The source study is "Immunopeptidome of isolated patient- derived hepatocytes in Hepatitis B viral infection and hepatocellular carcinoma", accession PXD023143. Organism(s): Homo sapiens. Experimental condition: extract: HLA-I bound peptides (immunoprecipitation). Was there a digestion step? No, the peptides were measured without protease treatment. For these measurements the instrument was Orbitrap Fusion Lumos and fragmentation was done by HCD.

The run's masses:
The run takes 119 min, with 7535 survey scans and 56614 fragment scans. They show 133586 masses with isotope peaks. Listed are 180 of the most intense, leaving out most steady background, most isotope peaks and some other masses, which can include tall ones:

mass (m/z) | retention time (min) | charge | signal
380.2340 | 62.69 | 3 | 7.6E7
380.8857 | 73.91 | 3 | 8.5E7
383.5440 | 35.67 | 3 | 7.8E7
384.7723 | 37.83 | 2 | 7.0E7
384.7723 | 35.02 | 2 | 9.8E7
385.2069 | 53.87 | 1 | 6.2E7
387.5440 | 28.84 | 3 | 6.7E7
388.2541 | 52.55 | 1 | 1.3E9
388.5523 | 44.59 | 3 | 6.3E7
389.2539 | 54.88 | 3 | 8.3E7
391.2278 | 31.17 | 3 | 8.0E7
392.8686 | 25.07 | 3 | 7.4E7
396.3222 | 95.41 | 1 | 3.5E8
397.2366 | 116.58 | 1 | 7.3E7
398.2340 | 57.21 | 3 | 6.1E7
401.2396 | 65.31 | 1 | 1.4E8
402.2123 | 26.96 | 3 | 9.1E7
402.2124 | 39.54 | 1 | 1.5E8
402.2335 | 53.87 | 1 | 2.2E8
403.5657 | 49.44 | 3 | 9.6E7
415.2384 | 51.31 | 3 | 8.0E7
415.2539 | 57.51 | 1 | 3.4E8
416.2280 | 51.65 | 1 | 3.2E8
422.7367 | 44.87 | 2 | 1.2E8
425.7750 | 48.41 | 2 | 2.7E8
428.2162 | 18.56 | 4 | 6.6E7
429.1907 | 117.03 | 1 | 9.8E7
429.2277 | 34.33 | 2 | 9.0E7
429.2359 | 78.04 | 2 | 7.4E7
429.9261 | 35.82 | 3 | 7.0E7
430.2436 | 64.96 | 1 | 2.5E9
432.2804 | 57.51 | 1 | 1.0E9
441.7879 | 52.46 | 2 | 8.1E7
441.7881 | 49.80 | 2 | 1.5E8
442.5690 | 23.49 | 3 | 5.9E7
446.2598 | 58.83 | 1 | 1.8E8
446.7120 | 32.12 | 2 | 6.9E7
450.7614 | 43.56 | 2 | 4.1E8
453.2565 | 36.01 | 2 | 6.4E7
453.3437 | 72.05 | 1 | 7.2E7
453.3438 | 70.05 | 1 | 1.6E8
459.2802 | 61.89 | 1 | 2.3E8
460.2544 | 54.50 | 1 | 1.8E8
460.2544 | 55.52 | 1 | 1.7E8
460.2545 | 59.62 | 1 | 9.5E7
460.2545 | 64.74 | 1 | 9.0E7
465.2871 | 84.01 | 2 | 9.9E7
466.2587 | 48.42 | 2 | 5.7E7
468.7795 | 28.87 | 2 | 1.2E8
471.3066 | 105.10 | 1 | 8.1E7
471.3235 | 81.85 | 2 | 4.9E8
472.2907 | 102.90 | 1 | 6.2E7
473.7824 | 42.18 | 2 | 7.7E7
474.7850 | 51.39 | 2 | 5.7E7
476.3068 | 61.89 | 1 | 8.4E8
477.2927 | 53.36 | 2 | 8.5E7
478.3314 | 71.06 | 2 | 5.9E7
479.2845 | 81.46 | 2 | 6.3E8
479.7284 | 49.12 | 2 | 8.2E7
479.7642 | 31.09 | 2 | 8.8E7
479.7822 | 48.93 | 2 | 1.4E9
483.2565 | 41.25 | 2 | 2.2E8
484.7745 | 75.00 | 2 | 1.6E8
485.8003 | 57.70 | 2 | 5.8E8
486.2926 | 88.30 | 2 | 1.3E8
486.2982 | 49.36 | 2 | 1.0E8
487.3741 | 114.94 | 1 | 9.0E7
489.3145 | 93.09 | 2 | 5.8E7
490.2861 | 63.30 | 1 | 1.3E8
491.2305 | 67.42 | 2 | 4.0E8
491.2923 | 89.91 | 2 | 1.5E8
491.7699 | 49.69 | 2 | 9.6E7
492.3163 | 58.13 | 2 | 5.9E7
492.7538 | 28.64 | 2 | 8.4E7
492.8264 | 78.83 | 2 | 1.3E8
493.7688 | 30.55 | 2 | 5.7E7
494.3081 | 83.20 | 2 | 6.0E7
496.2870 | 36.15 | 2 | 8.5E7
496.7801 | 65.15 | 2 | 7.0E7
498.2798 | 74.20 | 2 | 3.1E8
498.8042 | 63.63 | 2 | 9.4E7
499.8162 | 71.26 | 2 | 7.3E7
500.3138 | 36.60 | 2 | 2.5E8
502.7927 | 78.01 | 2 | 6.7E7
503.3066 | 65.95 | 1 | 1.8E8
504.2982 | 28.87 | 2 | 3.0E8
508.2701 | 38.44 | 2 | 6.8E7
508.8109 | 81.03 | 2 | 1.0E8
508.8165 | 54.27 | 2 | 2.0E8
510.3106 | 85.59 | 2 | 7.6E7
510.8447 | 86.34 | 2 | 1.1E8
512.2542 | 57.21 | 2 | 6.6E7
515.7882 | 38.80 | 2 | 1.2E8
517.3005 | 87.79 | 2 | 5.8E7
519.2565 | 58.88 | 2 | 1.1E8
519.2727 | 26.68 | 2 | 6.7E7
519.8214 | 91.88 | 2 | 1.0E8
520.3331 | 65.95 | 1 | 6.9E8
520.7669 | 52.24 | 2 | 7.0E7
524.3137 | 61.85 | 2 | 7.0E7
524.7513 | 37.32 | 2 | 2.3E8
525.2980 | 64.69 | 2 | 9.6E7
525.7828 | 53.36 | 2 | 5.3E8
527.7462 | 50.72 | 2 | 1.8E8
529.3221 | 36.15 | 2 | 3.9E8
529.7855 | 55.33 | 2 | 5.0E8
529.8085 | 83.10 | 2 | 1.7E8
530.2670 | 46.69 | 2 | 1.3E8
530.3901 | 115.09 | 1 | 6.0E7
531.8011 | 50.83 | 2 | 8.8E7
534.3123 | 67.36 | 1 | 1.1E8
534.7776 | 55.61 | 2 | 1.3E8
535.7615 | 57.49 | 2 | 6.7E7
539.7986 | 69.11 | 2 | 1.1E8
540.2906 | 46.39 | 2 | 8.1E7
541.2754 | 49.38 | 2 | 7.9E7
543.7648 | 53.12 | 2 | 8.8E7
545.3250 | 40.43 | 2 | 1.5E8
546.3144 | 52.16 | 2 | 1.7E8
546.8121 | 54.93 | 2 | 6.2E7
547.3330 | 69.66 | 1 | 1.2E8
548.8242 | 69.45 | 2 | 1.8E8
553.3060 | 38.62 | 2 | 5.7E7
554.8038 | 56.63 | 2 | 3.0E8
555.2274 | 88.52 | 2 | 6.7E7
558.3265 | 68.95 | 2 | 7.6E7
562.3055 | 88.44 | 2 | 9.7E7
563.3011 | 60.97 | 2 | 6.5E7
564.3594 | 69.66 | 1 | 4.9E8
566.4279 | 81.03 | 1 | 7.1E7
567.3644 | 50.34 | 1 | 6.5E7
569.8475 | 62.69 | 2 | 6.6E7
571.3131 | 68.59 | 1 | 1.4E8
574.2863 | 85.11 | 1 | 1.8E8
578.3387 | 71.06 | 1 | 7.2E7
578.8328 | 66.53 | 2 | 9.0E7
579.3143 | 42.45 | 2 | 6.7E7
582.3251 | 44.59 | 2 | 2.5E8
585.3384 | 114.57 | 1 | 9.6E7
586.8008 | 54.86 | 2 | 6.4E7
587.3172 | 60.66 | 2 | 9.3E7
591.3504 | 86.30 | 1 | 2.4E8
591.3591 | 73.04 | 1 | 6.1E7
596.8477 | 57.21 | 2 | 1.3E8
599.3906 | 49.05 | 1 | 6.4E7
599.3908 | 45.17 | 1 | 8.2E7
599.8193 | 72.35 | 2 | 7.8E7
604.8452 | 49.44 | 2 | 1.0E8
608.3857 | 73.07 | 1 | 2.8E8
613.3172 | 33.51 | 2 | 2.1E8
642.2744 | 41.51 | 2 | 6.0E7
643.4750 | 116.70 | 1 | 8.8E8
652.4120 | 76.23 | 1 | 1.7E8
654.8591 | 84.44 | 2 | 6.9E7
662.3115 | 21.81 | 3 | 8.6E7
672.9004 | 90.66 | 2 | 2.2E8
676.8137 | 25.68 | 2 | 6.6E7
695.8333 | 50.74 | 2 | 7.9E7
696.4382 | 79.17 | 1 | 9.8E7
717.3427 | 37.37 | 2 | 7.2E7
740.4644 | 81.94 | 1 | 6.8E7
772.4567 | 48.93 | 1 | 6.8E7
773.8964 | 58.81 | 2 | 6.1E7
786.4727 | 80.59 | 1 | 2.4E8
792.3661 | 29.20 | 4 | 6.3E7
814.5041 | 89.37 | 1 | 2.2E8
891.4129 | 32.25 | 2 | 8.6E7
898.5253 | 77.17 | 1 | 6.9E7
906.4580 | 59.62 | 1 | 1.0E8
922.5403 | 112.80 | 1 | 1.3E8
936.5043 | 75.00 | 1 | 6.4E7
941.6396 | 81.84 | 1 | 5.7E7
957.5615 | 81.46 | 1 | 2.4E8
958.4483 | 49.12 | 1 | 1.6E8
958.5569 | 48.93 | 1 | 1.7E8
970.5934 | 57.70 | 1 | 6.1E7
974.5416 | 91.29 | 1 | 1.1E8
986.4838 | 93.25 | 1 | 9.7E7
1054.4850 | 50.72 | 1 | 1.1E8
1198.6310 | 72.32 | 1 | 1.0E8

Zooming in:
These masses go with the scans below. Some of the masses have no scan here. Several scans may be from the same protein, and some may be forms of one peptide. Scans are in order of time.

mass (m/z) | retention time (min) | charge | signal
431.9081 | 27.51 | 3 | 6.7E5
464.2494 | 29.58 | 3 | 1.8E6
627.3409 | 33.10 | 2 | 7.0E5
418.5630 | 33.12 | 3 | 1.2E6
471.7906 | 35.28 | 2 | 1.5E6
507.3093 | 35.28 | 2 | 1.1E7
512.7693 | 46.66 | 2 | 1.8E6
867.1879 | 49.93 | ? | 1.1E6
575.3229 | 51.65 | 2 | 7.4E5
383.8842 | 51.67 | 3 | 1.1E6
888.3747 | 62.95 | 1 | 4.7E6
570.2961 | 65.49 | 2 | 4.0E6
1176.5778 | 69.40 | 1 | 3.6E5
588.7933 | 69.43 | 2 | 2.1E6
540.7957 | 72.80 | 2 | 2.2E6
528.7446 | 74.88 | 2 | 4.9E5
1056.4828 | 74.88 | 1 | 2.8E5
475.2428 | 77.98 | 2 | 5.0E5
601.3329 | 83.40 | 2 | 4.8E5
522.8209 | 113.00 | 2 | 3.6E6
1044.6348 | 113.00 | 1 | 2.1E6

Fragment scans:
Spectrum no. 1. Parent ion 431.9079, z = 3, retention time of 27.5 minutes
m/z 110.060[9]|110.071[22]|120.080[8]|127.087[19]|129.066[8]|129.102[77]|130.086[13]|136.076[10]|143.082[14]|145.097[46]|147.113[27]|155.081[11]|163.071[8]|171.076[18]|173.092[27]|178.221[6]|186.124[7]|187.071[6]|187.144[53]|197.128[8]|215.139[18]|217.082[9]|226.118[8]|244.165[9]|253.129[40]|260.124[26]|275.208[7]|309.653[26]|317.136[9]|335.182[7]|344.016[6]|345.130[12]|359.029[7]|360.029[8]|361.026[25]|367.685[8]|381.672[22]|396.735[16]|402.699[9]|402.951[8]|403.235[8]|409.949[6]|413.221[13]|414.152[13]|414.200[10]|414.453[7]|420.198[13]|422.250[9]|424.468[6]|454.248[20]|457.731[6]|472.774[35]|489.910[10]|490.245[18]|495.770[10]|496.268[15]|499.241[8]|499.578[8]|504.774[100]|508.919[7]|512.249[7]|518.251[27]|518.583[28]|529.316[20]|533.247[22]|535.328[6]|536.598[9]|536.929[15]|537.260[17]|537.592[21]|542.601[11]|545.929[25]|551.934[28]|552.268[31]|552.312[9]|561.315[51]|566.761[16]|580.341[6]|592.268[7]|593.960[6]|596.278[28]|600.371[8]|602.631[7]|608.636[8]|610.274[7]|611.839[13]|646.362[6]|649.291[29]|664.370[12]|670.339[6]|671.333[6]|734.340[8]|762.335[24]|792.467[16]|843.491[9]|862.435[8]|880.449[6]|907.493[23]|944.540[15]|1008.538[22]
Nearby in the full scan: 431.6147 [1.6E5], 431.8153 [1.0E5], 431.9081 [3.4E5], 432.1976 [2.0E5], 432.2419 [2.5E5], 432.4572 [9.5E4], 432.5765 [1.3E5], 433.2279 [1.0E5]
Rank 1: ATITDKEM(ox)LKK
Conf.: firm
Other candidates: none in contention
From: Ankyrin repeat domain-containing protein 17 (ANKRD17, O75179)
Explained peaks: 129.102 y1-H2O+, 130.086 y1-NH3+, 145.097 a2+, 147.113 y1+, 155.081 b2-H2O+, 173.092 b2+, 275.208 y2+, 396.735 y6++, 422.250 y7-CH4SO++, 454.248 y7++, 472.774 y8-CH4SO++, 495.770 y8-H2O++, 504.774 y8++, 529.316 y9-CH4SO++, 535.328 y4+, 552.312 y9-H2O++, 561.315 y9++, 600.371 y5-CH4SO+, 611.839 y10++, 646.362 y5-H2O+, 664.370 y5+, 792.467 y6+, 843.491 y7-CH4SO+, 907.493 y7+, 944.540 y8-CH4SO+, 1008.538 y8+

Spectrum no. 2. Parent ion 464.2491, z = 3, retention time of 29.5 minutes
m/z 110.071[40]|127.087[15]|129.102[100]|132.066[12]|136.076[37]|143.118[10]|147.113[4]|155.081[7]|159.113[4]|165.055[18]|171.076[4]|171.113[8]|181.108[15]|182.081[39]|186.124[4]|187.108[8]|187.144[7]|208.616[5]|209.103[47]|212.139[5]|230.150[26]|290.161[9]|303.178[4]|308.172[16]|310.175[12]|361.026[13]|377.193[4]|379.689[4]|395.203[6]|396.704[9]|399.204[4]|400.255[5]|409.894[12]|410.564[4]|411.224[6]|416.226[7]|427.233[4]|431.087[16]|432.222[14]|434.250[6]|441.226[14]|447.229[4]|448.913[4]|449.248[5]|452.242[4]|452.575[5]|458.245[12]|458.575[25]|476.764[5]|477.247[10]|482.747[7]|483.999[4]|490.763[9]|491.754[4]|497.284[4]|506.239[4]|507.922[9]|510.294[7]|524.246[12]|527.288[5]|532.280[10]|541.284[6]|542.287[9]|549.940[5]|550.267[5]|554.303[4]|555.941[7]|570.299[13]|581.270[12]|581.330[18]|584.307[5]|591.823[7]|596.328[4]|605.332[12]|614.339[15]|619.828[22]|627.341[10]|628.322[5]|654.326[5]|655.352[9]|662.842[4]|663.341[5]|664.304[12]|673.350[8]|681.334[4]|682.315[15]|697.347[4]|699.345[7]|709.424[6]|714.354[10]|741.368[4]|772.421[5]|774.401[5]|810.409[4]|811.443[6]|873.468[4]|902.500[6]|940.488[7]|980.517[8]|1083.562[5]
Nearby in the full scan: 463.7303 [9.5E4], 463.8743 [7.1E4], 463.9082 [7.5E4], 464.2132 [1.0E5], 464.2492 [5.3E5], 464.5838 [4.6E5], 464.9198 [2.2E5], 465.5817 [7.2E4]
Rank 1: HAVSEGTKAVTKY
Conf.: firm
Other candidates: none in contention
From: Histone H2B type 1-C/E/F/G/I (H2BC4, P62807) (or a close relative)
Explained peaks: 110.071 imm H, 136.076 imm Y, 143.118 AV-CO internal, 159.113 VS-CO internal, 171.113 AV internal, 181.108 a2+, 182.081 y1+, 187.108 VS internal, 209.103 b2+, 212.139 TK-H2O internal, 230.150 TK internal, 290.161 b3-H2O+, 308.172 b3+, 310.175 y2+, 377.193 b4-H2O+, 395.203 b4+, 396.704 b8-H2O++, 400.255 TKAV internal, 411.224 y3+, 432.222 b9-H2O++, 434.250 y8++, 441.226 b9++, 458.245 precursor-H2O+++, 458.575 precursor-NH3+++, 490.763 b10++, 506.239 b5-H2O+, 510.294 y4+, 524.246 b5+, 532.280 b11-H2O++, 541.284 b11++, 542.287 y10++, 581.270 b6+, 581.330 y5+, 591.823 y11++, 596.328 b12-H2O++, 605.332 b12++, 627.341 y12++, 664.304 b7-H2O+, 682.315 b7+, 709.424 y6+, 810.409 b8+, 980.517 b10+, 1083.562 y10+

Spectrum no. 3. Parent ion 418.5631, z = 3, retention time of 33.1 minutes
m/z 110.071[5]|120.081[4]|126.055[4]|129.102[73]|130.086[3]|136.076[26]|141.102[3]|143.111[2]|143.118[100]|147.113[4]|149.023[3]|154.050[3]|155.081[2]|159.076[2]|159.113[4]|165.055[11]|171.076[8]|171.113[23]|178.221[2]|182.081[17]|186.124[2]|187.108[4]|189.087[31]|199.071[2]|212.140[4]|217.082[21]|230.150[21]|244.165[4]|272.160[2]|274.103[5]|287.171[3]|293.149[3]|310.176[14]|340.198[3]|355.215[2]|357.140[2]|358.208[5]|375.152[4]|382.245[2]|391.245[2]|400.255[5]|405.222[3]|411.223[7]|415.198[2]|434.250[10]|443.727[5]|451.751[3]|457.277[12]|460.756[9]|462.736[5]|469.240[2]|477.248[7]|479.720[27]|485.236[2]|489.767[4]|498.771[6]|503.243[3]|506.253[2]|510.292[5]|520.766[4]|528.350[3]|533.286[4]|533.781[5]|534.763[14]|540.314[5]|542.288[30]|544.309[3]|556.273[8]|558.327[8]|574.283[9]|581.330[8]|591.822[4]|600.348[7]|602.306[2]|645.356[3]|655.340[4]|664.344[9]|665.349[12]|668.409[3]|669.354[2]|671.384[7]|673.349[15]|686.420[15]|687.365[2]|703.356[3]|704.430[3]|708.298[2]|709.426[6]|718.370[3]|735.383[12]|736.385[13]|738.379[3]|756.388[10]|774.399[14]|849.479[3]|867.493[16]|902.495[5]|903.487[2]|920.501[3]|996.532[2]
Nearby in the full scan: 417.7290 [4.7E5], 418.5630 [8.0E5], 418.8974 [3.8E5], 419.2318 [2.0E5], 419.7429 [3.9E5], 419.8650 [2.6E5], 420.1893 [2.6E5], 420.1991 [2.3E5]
Relative to scan 2, the neutral mass is about 137.06 Da lighter. Recurring here: scan 2's y2+, y3+, y4+, y5+, y6+, y8++, y10++ and y11++. Moved by the same mass: scan 2's b3+ to 171.113 (b2+ here), b8+ to 673.349 (b7+ here).
Rank 1: AVSEGTKAVTKY
Conf.: firm
Other candidates: none in contention
From: Histone H2B type 1-C/E/F/G/I (H2BC4, P62807) (or a close relative)
Explained peaks: 136.076 imm Y, 143.118 a2+, 171.113 b2+, 182.081 y1+, 230.150 a3+, 272.160 AVT internal, 274.103 SEG internal, 287.171 GTK internal, 293.149 y2-NH3+, 310.176 y2+, 355.215 y6++, 358.208 GTKA internal, 375.152 SEGT internal, 400.255 TKAV internal, 411.223 y3+, 434.250 y8++, 489.767 y9-H2O++, 498.771 y9++, 510.292 y4+, 533.286 y10-H2O++, 542.288 y10++, 581.330 y5+, 591.822 y11++, 645.356 a7+, 655.340 b7-H2O+, 673.349 b7+, 709.426 y6+, 849.479 y8-H2O+, 867.493 y8+, 996.532 y9+

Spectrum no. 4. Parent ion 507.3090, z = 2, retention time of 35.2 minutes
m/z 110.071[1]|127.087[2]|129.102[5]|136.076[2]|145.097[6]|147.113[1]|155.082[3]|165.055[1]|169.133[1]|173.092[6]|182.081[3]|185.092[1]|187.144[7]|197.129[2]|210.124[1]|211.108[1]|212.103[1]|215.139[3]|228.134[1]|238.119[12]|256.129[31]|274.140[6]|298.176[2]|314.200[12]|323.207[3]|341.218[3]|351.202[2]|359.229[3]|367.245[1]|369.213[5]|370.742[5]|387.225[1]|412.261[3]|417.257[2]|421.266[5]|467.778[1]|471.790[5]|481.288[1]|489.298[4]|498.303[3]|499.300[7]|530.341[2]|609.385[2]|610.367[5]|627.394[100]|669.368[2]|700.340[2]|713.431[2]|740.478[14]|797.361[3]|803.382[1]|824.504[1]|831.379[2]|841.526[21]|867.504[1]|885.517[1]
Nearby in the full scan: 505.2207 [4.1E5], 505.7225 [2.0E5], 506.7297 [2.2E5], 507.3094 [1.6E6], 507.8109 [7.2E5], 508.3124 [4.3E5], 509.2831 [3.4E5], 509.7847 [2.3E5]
Rank 1: ATTLPIRNK
Conf.: firm
Other candidates: none in contention
From: Ankyrin repeat domain-containing protein 17 (ANKRD17, O75179)
Explained peaks: 129.102 y1-H2O+, 145.097 a2+, 147.113 y1+, 155.082 b2-H2O+, 173.092 b2+, 187.144 TL-CO internal, 197.129 TL-H2O internal, 215.139 TL internal, 256.129 b3-H2O+, 274.140 b3+, 314.200 y5++, 359.229 a4+, 367.245 PIR internal, 369.213 b4-H2O+, 370.742 y6++, 387.225 b4+, 412.261 y7-H2O++, 417.257 y3+, 421.266 y7++, 471.790 y8++, 481.288 PIRN internal, 498.303 precursor-H2O++, 530.341 y4+, 610.367 y5-NH3+, 627.394 y5+, 740.478 y6+, 824.504 y7-NH3+, 841.526 y7+, 867.504 b8+

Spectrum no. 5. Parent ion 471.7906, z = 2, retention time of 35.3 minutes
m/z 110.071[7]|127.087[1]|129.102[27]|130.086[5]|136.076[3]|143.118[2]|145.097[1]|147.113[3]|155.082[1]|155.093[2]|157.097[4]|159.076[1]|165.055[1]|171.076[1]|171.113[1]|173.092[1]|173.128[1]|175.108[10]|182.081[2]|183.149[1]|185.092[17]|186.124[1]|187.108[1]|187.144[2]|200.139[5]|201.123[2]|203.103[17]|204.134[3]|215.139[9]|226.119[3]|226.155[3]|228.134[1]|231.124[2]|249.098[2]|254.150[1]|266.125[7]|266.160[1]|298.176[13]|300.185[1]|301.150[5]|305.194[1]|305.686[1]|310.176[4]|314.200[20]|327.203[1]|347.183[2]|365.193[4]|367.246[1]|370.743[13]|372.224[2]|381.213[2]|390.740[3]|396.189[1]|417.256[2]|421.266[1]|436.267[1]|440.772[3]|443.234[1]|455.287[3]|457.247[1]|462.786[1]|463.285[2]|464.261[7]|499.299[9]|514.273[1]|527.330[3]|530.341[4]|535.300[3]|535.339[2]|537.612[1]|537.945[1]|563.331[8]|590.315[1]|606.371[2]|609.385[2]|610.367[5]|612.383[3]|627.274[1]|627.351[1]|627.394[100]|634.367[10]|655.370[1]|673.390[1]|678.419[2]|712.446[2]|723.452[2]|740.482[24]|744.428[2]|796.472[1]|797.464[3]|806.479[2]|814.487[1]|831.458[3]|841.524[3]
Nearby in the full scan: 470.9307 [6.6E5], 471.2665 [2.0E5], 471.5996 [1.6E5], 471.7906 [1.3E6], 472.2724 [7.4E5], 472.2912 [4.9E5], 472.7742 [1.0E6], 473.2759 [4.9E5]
Compared with scan 4, this peptide measures about 71.04 Da lighter. Shared peaks include scan 4's y3+, y4+, y5+, y5++, y6+, y6++, y7+ and y7++. Shifted by that mass: that scan's b3+ to 203.103 (b2+ here), b8+ to 796.472 (b7+ here).
Rank 1: TTLPIRNK
Conf.: firm
Other candidates: none in contention
From: Ankyrin repeat domain-containing protein 17 (ANKRD17, O75179)
Explained peaks: 129.102 y1-H2O+, 130.086 y1-NH3+, 147.113 y1+, 175.108 a2+, 185.092 b2-H2O+, 187.144 TL-CO internal, 203.103 b2+, 215.139 TL internal, 298.176 b3-H2O+, 305.686 y5-NH3++, 314.200 y5++, 367.246 PIR internal, 370.743 y6++, 417.256 y3+, 421.266 y7++, 462.786 precursor-H2O++, 530.341 y4+, 610.367 y5-NH3+, 627.394 y5+, 723.452 y6-NH3+, 740.482 y6+, 796.472 b7+, 841.524 y7+
Probably co-isolated: HQVVVAKY (2+), giving 182.081 y1+, 266.125 b2+, 310.176 y2+, 365.193 b3+, 381.213 y3+, 464.261 b4+, 563.331 b5+, 634.367 b6+, 678.419 y6+, 806.479 y7+

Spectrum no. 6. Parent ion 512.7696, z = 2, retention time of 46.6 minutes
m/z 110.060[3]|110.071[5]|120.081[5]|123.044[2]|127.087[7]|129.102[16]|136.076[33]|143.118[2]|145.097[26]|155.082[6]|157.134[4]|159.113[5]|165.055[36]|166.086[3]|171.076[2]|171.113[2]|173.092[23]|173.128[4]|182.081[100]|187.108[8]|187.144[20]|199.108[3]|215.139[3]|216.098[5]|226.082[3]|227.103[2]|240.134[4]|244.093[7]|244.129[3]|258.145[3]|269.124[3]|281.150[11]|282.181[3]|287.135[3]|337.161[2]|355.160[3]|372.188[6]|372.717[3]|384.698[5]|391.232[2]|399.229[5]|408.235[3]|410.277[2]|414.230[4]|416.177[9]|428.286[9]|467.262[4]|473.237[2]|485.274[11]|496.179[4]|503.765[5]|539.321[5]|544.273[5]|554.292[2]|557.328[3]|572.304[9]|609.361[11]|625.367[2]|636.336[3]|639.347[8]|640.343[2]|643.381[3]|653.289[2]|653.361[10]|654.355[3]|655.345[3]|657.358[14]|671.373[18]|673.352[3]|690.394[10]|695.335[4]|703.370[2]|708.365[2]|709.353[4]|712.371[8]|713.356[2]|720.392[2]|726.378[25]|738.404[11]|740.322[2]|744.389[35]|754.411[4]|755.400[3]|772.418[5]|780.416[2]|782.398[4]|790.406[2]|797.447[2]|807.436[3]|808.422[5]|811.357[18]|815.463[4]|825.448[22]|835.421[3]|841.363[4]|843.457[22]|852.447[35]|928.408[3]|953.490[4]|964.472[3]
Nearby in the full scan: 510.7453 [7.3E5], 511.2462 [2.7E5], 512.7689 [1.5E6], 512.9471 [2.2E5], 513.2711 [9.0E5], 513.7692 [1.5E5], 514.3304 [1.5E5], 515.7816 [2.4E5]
Rank 1: ATNEKLSVY
Conf.: firm
Other candidates: none in contention
From: Plectin (PLEC, Q15149)
Explained peaks: 136.076 imm Y, 145.097 a2+, 155.082 b2-H2O+, 159.113 SV-CO internal, 173.092 b2+, 182.081 y1+, 187.108 SV internal, 216.098 TN internal, 226.082 NE-H2O internal, 240.134 EK-H2O internal, 244.093 NE internal, 258.145 EK internal, 269.124 b3-H2O+, 281.150 y2+, 287.135 b3+, 372.188 NEK internal, 416.177 b4+, 428.286 KLSV internal, 473.237 TNEK internal, 485.274 NEKL internal, 503.765 precursor-H2O++, 544.273 b5+, 609.361 y5+, 639.347 b6-H2O+, 657.358 b6+, 720.392 y6-H2O+, 726.378 b7-H2O+, 738.404 y6+, 744.389 b7+, 815.463 a8+, 825.448 b8-H2O+, 835.421 y7-NH3+, 843.457 b8+, 852.447 y7+, 953.490 y8+

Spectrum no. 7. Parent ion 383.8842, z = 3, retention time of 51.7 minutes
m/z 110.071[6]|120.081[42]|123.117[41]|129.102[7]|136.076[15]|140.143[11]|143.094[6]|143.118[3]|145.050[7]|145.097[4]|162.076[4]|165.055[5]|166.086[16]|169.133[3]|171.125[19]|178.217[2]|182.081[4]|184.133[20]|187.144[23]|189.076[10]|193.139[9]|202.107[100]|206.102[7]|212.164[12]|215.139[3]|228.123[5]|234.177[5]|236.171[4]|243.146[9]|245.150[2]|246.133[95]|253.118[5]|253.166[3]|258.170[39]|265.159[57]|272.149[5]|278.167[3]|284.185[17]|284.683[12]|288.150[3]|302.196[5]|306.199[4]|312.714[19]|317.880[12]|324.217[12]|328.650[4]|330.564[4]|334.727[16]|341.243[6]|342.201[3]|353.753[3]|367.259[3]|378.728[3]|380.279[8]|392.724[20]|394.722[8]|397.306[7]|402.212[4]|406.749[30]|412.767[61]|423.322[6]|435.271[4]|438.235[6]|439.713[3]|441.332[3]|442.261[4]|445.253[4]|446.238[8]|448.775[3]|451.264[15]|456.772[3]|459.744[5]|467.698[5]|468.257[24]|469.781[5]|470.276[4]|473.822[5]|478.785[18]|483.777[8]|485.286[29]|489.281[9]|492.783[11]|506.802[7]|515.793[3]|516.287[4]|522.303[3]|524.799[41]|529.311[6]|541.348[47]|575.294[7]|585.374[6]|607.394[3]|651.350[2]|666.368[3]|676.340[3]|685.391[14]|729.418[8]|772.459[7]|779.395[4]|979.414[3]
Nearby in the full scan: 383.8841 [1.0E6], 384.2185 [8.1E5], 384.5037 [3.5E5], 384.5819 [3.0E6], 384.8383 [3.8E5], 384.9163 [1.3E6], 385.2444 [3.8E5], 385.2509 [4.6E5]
Rank 1: TLRQERLSF
Conf.: firm
Other candidates: none in contention
From: Plectin (PLEC, Q15149)
Explained peaks: 120.081 imm F, 166.086 y1+, 187.144 a2+, 215.139 b2+, 253.118 y2+, 392.724 b6++, 459.744 y7-NH3++, 468.257 y7++, 483.777 b8-H2O++, 492.783 b8++, 515.793 y8-H2O++, 516.287 y8-NH3++, 522.303 y4+, 524.799 y8++, 651.350 y5+

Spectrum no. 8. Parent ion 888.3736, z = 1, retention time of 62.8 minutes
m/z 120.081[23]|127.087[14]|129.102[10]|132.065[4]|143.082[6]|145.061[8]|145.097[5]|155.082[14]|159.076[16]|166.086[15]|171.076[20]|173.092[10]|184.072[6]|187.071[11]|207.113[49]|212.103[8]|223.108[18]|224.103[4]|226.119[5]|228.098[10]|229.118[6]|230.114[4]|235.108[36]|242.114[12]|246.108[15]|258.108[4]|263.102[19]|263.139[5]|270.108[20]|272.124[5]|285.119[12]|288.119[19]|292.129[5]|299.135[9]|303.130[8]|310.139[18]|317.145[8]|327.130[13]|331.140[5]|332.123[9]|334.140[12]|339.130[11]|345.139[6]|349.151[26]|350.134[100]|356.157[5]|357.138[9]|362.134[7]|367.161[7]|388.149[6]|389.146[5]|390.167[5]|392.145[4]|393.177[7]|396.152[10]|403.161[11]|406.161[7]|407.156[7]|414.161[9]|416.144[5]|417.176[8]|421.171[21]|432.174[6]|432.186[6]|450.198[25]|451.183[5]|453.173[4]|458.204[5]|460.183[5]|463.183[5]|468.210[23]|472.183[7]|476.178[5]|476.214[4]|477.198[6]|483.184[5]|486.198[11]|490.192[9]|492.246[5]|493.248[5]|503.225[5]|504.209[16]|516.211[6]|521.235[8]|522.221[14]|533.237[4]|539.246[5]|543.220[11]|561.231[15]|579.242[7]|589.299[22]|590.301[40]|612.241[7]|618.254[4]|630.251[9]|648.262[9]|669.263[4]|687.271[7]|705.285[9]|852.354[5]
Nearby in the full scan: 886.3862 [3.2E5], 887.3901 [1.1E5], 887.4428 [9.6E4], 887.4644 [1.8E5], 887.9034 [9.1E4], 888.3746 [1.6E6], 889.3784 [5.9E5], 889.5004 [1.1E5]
Rank 1: SFDATGSGF
Conf.: firm
Other candidates: none in contention
From: Plectin (PLEC, Q15149)
Explained peaks: 120.081 imm F, 145.061 GS internal, 145.097 AT-CO internal, 155.082 AT-H2O internal, 159.076 TG internal, 166.086 y1+, 173.092 AT internal, 187.071 DA internal, 207.113 a2+, 212.103 ATG-H2O internal, 223.108 y2+, 228.098 TGS-H2O internal, 230.114 ATG internal, 235.108 b2+, 246.108 TGS internal, 263.102 FD internal, 270.108 DAT-H2O internal, 288.119 DAT internal, 292.129 y3-H2O+, 303.130 TGSG internal, 310.139 y3+, 317.145 ATGS internal, 334.140 FDA internal, 345.139 DATG internal, 349.151 y4-H2O+, 350.134 b3+, 367.161 y4+, 393.177 a4+, 403.161 b4-H2O+, 421.171 b4+, 450.198 y5-H2O+, 468.210 y5+, 504.209 b5-H2O+, 521.235 y6-H2O+, 522.221 b5+, 539.246 y6+, 561.231 b6-H2O+, 579.242 b6+, 648.262 b7-H2O+, 705.285 b8-H2O+

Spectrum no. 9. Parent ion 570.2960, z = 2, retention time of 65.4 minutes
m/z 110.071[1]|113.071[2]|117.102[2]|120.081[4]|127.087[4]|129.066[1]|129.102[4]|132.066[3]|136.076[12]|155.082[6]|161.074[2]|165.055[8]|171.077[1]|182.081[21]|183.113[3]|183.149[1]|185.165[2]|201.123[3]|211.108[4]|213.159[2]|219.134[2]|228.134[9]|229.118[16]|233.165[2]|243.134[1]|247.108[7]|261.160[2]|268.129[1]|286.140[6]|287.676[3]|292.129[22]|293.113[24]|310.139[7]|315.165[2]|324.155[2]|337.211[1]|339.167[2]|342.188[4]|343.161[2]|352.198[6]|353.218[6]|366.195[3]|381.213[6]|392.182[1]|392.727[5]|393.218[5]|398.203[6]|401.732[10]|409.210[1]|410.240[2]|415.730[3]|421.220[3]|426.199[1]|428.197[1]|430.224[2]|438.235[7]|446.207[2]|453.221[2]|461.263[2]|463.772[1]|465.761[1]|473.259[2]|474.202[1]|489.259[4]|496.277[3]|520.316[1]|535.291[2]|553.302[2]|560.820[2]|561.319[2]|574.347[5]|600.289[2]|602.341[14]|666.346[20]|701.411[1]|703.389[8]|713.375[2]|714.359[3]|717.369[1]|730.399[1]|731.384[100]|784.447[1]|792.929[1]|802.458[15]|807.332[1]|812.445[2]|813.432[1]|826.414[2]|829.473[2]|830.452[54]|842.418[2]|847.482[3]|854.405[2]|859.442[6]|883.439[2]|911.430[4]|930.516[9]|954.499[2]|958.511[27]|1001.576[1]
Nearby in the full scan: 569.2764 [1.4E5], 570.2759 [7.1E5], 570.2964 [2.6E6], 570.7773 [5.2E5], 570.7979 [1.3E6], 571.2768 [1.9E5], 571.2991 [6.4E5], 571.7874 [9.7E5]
Rank 1: GQRFLEVQY
Conf.: firm
Other candidates: none in contention
From: Plectin (PLEC, Q15149)
Explained peaks: 120.081 imm F, 136.076 imm Y, 182.081 y1+, 201.123 EV-CO internal, 211.108 EV-H2O internal, 228.134 VQ internal, 229.118 EV internal, 233.165 FL-CO internal, 243.134 LE internal, 261.160 FL internal, 292.129 y2-H2O+, 293.113 y2-NH3+, 310.139 y2+, 342.188 b3+, 366.195 b6++, 392.182 y3-NH3+, 409.210 y3+, 415.730 b7++, 461.263 a4+, 489.259 b4+, 574.347 a5+, 602.341 b5+, 703.389 a6+, 713.375 b6-H2O+, 714.359 b6-NH3+, 731.384 b6+, 802.458 a7+, 812.445 b7-H2O+, 813.432 b7-NH3+, 830.452 b7+, 930.516 a8+, 954.499 y7+, 958.511 b8+

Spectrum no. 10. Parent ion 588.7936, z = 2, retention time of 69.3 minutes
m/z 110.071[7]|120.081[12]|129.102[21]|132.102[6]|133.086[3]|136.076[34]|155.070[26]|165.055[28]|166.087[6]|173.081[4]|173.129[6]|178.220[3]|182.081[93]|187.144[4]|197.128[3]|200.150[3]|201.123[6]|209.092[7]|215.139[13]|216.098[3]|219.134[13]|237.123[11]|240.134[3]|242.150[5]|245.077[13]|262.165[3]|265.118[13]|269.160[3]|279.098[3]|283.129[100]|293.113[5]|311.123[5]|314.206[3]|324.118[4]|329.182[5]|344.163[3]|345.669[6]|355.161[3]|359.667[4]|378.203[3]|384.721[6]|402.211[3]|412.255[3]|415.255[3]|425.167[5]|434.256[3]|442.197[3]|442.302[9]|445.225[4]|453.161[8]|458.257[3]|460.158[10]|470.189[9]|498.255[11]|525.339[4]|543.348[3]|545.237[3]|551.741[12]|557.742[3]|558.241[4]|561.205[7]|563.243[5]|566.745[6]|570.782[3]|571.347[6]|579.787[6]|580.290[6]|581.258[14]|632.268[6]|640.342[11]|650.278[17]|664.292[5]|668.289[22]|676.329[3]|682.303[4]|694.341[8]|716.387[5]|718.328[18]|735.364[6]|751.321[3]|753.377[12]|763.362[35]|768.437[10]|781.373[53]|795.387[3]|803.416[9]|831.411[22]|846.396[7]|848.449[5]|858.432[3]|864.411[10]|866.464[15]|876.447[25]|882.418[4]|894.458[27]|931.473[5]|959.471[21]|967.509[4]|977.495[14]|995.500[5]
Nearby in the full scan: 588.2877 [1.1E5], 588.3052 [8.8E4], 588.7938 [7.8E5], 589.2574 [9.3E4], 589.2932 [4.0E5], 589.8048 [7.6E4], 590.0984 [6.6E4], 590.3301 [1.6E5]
Rank 1: (pyro)-QPDEKSIITY
Conf.: firm
Other candidates: none in contention
From: Plectin (PLEC, Q15149) (or a close relative)
Explained peaks: 136.076 imm Y, 173.129 SI-CO internal, 182.081 y1+, 187.144 IT-CO internal, 197.128 IT-H2O internal, 201.123 SI internal, 209.092 b2+, 215.139 IT internal, 245.077 DE internal, 265.118 y2-H2O+, 283.129 y2+, 314.206 SII internal, 324.118 b3+, 378.203 y3-H2O+, 415.255 SIIT internal, 425.167 a4+, 442.302 KSII internal, 453.161 b4+, 498.255 b9++, 563.243 b5-H2O+, 579.787 precursor-H2O++, 580.290 precursor-H2O++ 13C, 581.258 b5+, 650.278 b6-H2O+, 668.289 b6+, 753.377 a7+, 763.362 b7-H2O+, 781.373 b7+, 866.464 a8+, 876.447 b8-H2O+, 894.458 b8+, 967.509 a9+, 977.495 b9-H2O+, 995.500 b9+

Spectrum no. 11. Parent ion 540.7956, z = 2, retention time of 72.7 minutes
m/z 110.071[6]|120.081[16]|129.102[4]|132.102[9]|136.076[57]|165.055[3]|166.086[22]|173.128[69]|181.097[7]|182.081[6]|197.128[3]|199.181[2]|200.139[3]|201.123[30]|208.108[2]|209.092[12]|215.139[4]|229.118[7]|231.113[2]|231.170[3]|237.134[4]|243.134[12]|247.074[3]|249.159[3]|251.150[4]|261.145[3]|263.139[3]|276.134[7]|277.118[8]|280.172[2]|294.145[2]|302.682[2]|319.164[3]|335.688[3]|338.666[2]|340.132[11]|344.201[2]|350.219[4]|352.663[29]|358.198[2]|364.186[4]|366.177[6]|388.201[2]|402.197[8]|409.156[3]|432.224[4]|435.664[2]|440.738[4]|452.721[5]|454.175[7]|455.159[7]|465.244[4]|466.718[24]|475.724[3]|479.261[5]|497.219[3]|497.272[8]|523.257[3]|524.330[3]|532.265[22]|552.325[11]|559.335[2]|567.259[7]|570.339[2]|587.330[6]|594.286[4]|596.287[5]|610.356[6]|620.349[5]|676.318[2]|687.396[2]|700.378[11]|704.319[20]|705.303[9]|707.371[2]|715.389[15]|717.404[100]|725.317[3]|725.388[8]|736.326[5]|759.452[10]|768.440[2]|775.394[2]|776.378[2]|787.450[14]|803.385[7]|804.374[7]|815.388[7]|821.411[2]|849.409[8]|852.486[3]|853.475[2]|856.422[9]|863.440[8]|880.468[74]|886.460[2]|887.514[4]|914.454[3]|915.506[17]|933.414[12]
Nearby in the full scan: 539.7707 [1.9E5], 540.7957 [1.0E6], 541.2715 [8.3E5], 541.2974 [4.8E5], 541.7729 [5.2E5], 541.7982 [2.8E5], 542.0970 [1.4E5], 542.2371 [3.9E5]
Rank 1: SLYPRGIQF
Conf.: firm
Other candidates: none in contention
From: Linker for activation of T-cells family member 1 (LAT, O43561)
Explained peaks: 120.081 imm F, 136.076 imm Y, 166.086 y1+, 173.128 a2+, 201.123 b2+, 276.134 y2-H2O+, 277.118 y2-NH3+, 294.145 y2+, 364.186 b3+, 432.224 y7-NH3++, 440.738 y7++, 552.325 PRGIQ internal, 620.349 y5+, 700.378 y6-NH3+, 717.404 y6+, 759.452 a7+, 787.450 b7+, 863.440 y7-NH3+, 880.468 y7+, 887.514 a8+, 915.506 b8+
Probably co-isolated: QPMDIHVEL (2+), giving 132.102 y1+, 261.145 y2+, 497.272 y4+, 610.356 y5+, 725.388 y6+, 856.422 y7+

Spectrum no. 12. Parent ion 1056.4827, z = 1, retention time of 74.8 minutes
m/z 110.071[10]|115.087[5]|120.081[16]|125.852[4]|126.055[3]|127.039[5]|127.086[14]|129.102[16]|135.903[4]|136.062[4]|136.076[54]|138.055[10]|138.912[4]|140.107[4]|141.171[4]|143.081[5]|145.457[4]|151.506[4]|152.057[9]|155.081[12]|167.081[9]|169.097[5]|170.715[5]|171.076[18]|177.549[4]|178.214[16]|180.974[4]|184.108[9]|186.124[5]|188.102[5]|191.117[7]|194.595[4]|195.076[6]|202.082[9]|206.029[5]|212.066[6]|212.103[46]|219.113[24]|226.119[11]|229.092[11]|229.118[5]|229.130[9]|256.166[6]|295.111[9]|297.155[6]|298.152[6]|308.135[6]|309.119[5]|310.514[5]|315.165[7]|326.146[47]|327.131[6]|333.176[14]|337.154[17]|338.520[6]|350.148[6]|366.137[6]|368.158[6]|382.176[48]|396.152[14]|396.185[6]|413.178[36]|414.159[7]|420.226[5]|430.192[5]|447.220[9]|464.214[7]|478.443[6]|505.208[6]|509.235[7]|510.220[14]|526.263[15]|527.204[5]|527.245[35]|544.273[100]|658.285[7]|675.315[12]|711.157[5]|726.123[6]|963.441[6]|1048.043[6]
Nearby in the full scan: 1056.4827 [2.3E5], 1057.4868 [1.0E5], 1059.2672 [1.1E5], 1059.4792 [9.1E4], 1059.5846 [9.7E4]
Rank 1: FAYMPNNSL
Conf.: firm
Other candidates: none in contention
From: Transmembrane protein 214 (TMEM214, Q6NUQ4)
Explained peaks: 120.081 imm F, 136.076 imm Y, 191.117 a2+, 219.113 b2+, 315.165 y3-H2O+, 326.146 PNN internal, 333.176 y3+, 382.176 b3+, 413.178 PNNS internal, 430.192 y4-NH3+, 447.220 y4+, 526.263 y5-H2O+, 527.245 y5-NH3+, 544.273 y5+, 658.285 y6-NH3+, 675.315 y6+

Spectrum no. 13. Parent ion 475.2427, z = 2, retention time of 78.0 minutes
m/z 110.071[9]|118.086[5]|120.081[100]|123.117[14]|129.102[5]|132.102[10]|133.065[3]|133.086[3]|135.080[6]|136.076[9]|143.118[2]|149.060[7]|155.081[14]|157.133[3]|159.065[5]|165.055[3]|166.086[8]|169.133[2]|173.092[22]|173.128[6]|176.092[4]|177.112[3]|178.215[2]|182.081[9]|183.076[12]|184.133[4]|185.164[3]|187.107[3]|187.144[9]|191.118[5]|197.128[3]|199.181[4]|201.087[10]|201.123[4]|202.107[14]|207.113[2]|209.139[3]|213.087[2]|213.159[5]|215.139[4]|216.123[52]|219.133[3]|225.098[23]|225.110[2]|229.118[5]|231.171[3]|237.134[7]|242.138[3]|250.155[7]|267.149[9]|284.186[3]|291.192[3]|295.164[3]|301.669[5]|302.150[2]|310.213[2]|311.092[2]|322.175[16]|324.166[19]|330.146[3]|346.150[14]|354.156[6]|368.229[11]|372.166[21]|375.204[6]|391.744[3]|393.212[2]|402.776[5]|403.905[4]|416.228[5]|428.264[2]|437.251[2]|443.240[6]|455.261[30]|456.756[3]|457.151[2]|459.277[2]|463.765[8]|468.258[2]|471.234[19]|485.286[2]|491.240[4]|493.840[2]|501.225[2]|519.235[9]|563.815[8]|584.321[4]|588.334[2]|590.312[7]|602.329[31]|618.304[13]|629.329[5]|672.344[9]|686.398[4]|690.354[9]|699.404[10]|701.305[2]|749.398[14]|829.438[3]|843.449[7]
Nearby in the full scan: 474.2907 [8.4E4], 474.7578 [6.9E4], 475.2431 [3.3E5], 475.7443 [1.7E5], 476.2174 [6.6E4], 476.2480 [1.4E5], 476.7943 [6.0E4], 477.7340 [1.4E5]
Rank 1: EAFFSHVL
Conf.: firm
Other candidates: none in contention
From: Leucine-rich repeat-containing protein 41 (LRRC41, Q15345)
Explained peaks: 110.071 imm H, 120.081 imm F, 132.102 y1+, 173.092 a2+, 183.076 b2-H2O+, 201.087 b2+, 213.159 y2-H2O+, 231.171 y2+, 301.669 y5++, 324.166 SHV internal, 330.146 b3-H2O+, 354.156 FSH-H2O internal, 368.229 y3+, 372.166 FSH internal, 375.204 y6++, 437.251 y4-H2O+, 455.261 y4+, 471.234 FSHV internal, 519.235 FFSH internal, 584.321 y5-H2O+, 602.329 y5+, 701.305 b6-H2O+, 749.398 y6+

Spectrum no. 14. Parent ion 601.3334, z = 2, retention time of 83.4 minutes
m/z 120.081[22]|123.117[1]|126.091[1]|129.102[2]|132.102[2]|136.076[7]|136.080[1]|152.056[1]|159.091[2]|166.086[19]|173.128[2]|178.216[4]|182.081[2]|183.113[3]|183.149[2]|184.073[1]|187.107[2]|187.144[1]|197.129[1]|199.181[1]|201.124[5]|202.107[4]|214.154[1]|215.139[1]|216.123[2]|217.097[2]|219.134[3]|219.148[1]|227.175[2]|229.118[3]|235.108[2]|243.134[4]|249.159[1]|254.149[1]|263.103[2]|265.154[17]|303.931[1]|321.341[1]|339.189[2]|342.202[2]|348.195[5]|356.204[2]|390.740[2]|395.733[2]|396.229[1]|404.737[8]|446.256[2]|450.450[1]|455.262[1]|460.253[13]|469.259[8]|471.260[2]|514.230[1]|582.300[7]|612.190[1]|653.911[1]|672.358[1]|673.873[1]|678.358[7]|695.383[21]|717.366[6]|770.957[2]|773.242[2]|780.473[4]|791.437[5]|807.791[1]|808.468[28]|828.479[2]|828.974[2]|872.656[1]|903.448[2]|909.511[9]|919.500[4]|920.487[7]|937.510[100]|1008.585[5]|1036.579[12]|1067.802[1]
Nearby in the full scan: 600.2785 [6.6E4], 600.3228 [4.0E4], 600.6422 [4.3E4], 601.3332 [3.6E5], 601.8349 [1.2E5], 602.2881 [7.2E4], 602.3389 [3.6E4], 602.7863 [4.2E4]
Rank 1: QARPELLEVF
Conf.: firm
Other candidates: none in contention
From: SH2 domain-containing protein 3C (SH2D3C, Q8N5H7)
Explained peaks: 120.081 imm F, 166.086 y1+, 199.181 LL-CO internal, 201.124 EV-CO internal, 215.139 EL-CO internal, 227.175 LL internal, 229.118 EV internal, 243.134 EL internal, 265.154 y2+, 339.189 b6-H2O++, 342.202 LEV internal, 348.195 b6++, 356.204 b3+, 395.733 b7-H2O++, 404.737 b7++, 460.253 b8-H2O++, 469.259 b8++, 582.300 b5+, 678.358 b6-NH3+, 695.383 b6+, 780.473 a7+, 791.437 b7-NH3+, 808.468 b7+, 909.511 a8+, 919.500 b8-H2O+, 920.487 b8-NH3+, 937.510 b8+, 1008.585 a9+, 1036.579 b9+

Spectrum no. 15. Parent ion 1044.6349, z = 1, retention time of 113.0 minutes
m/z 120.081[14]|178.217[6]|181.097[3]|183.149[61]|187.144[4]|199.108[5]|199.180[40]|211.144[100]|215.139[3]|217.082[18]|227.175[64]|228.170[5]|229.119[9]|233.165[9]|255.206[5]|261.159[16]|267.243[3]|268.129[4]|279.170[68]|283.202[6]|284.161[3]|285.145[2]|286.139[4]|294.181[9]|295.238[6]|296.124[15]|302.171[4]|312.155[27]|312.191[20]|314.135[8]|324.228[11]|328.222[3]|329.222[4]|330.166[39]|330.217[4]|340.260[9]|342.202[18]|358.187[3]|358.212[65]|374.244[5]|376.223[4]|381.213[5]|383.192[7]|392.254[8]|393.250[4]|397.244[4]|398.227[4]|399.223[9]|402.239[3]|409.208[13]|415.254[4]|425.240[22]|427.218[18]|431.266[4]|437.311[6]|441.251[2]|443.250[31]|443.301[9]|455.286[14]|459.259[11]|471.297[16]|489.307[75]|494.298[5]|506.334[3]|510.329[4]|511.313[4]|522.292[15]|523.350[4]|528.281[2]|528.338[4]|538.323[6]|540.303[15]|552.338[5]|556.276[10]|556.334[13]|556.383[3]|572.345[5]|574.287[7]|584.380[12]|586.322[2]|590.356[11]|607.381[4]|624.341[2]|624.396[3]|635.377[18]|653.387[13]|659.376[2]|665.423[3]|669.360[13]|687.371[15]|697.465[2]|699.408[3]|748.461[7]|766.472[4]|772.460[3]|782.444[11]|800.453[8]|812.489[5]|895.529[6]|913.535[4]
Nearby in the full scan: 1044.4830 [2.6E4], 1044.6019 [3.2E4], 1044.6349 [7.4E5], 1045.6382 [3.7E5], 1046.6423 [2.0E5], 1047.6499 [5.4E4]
Rank 1: ILLDTPLFL
Conf.: firm
Other candidates: none in contention
From: Serine hydrolase-like protein 2 (SERHL2, Q9H4I8) (or a close relative)
Explained peaks: 120.081 imm F, 199.180 a2+, 227.175 b2+, 261.159 y2-H2O+, 279.170 y2+, 294.181 TPL-H2O internal, 296.124 DTP-H2O internal, 312.155 LDT-H2O internal, 312.191 TPL internal, 314.135 DTP internal, 330.166 LDT internal, 340.260 b3+, 342.202 LLD internal, 358.212 PLF internal, 374.244 y3-H2O+, 392.254 y3+, 427.218 LDTP internal, 443.250 LLDT internal, 455.286 b4+, 459.259 TPLF internal, 471.297 y4-H2O+, 489.307 y4+, 528.338 a5+, 538.323 b5-H2O+, 556.334 b5+, 572.345 y5-H2O+, 590.356 y5+, 635.377 b6-H2O+, 653.387 b6+, 687.371 y6-H2O+, 748.461 b7-H2O+, 766.472 b7+, 800.453 y7-H2O+, 895.529 b8-H2O+, 913.535 b8+

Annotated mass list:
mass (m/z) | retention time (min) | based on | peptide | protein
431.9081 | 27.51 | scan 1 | ATITDKEM(ox)LKK | ANKRD17
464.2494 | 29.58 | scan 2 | HAVSEGTKAVTKY | H2BC4 (or a close relative)
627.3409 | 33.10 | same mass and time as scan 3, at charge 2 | AVSEGTKAVTKY | H2BC4 (or a close relative)
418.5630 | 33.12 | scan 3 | AVSEGTKAVTKY | H2BC4 (or a close relative)
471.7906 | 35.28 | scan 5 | TTLPIRNK | ANKRD17
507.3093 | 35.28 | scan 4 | ATTLPIRNK | ANKRD17
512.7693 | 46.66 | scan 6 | ATNEKLSVY | PLEC
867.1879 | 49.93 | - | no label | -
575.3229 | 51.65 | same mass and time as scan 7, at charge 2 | TLRQERLSF | PLEC
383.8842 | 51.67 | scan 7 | TLRQERLSF | PLEC
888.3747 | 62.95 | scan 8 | SFDATGSGF | PLEC
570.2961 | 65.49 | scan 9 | GQRFLEVQY | PLEC
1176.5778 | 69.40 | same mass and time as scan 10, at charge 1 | (pyro)-QPDEKSIITY | PLEC (or a close relative)
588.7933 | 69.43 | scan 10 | (pyro)-QPDEKSIITY | PLEC (or a close relative)
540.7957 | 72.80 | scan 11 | SLYPRGIQF | LAT
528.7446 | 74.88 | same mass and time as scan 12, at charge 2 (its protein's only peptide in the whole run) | FAYMPNNSL | TMEM214 (rests on one peptide)
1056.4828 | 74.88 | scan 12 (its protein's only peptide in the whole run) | FAYMPNNSL | TMEM214 (rests on one peptide)
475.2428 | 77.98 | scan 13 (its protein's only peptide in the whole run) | EAFFSHVL | LRRC41 (rests on one peptide)
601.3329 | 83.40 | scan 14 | QARPELLEVF | SH2D3C
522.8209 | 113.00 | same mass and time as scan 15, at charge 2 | ILLDTPLFL | SERHL2 (or a close relative)
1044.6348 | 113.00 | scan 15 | ILLDTPLFL | SERHL2 (or a close relative)

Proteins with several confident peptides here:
- Scans 1, 4 and 5: 3 peptides of Ankyrin repeat domain-containing protein 17 (ANKRD17, O75179). These scans cover residues 769-777 and 1423-1433 of its 2603 residues.
- Scans 2 and 3: 2 peptides of Histone H2B type 1-C/E/F/G/I (H2BC4, P62807). These scans cover residues 110-122 of its 126 residues. Each could also come from a close relative.
- Scans 6, 7, 8, 9 and 10: 5 peptides of Plectin (PLEC, Q15149). These scans cover residues 382-391, 2842-2850, 3434-3442, 4521-4529 and 4642-4650 of its 4684 residues. 1 of the peptides could also come from a close relative.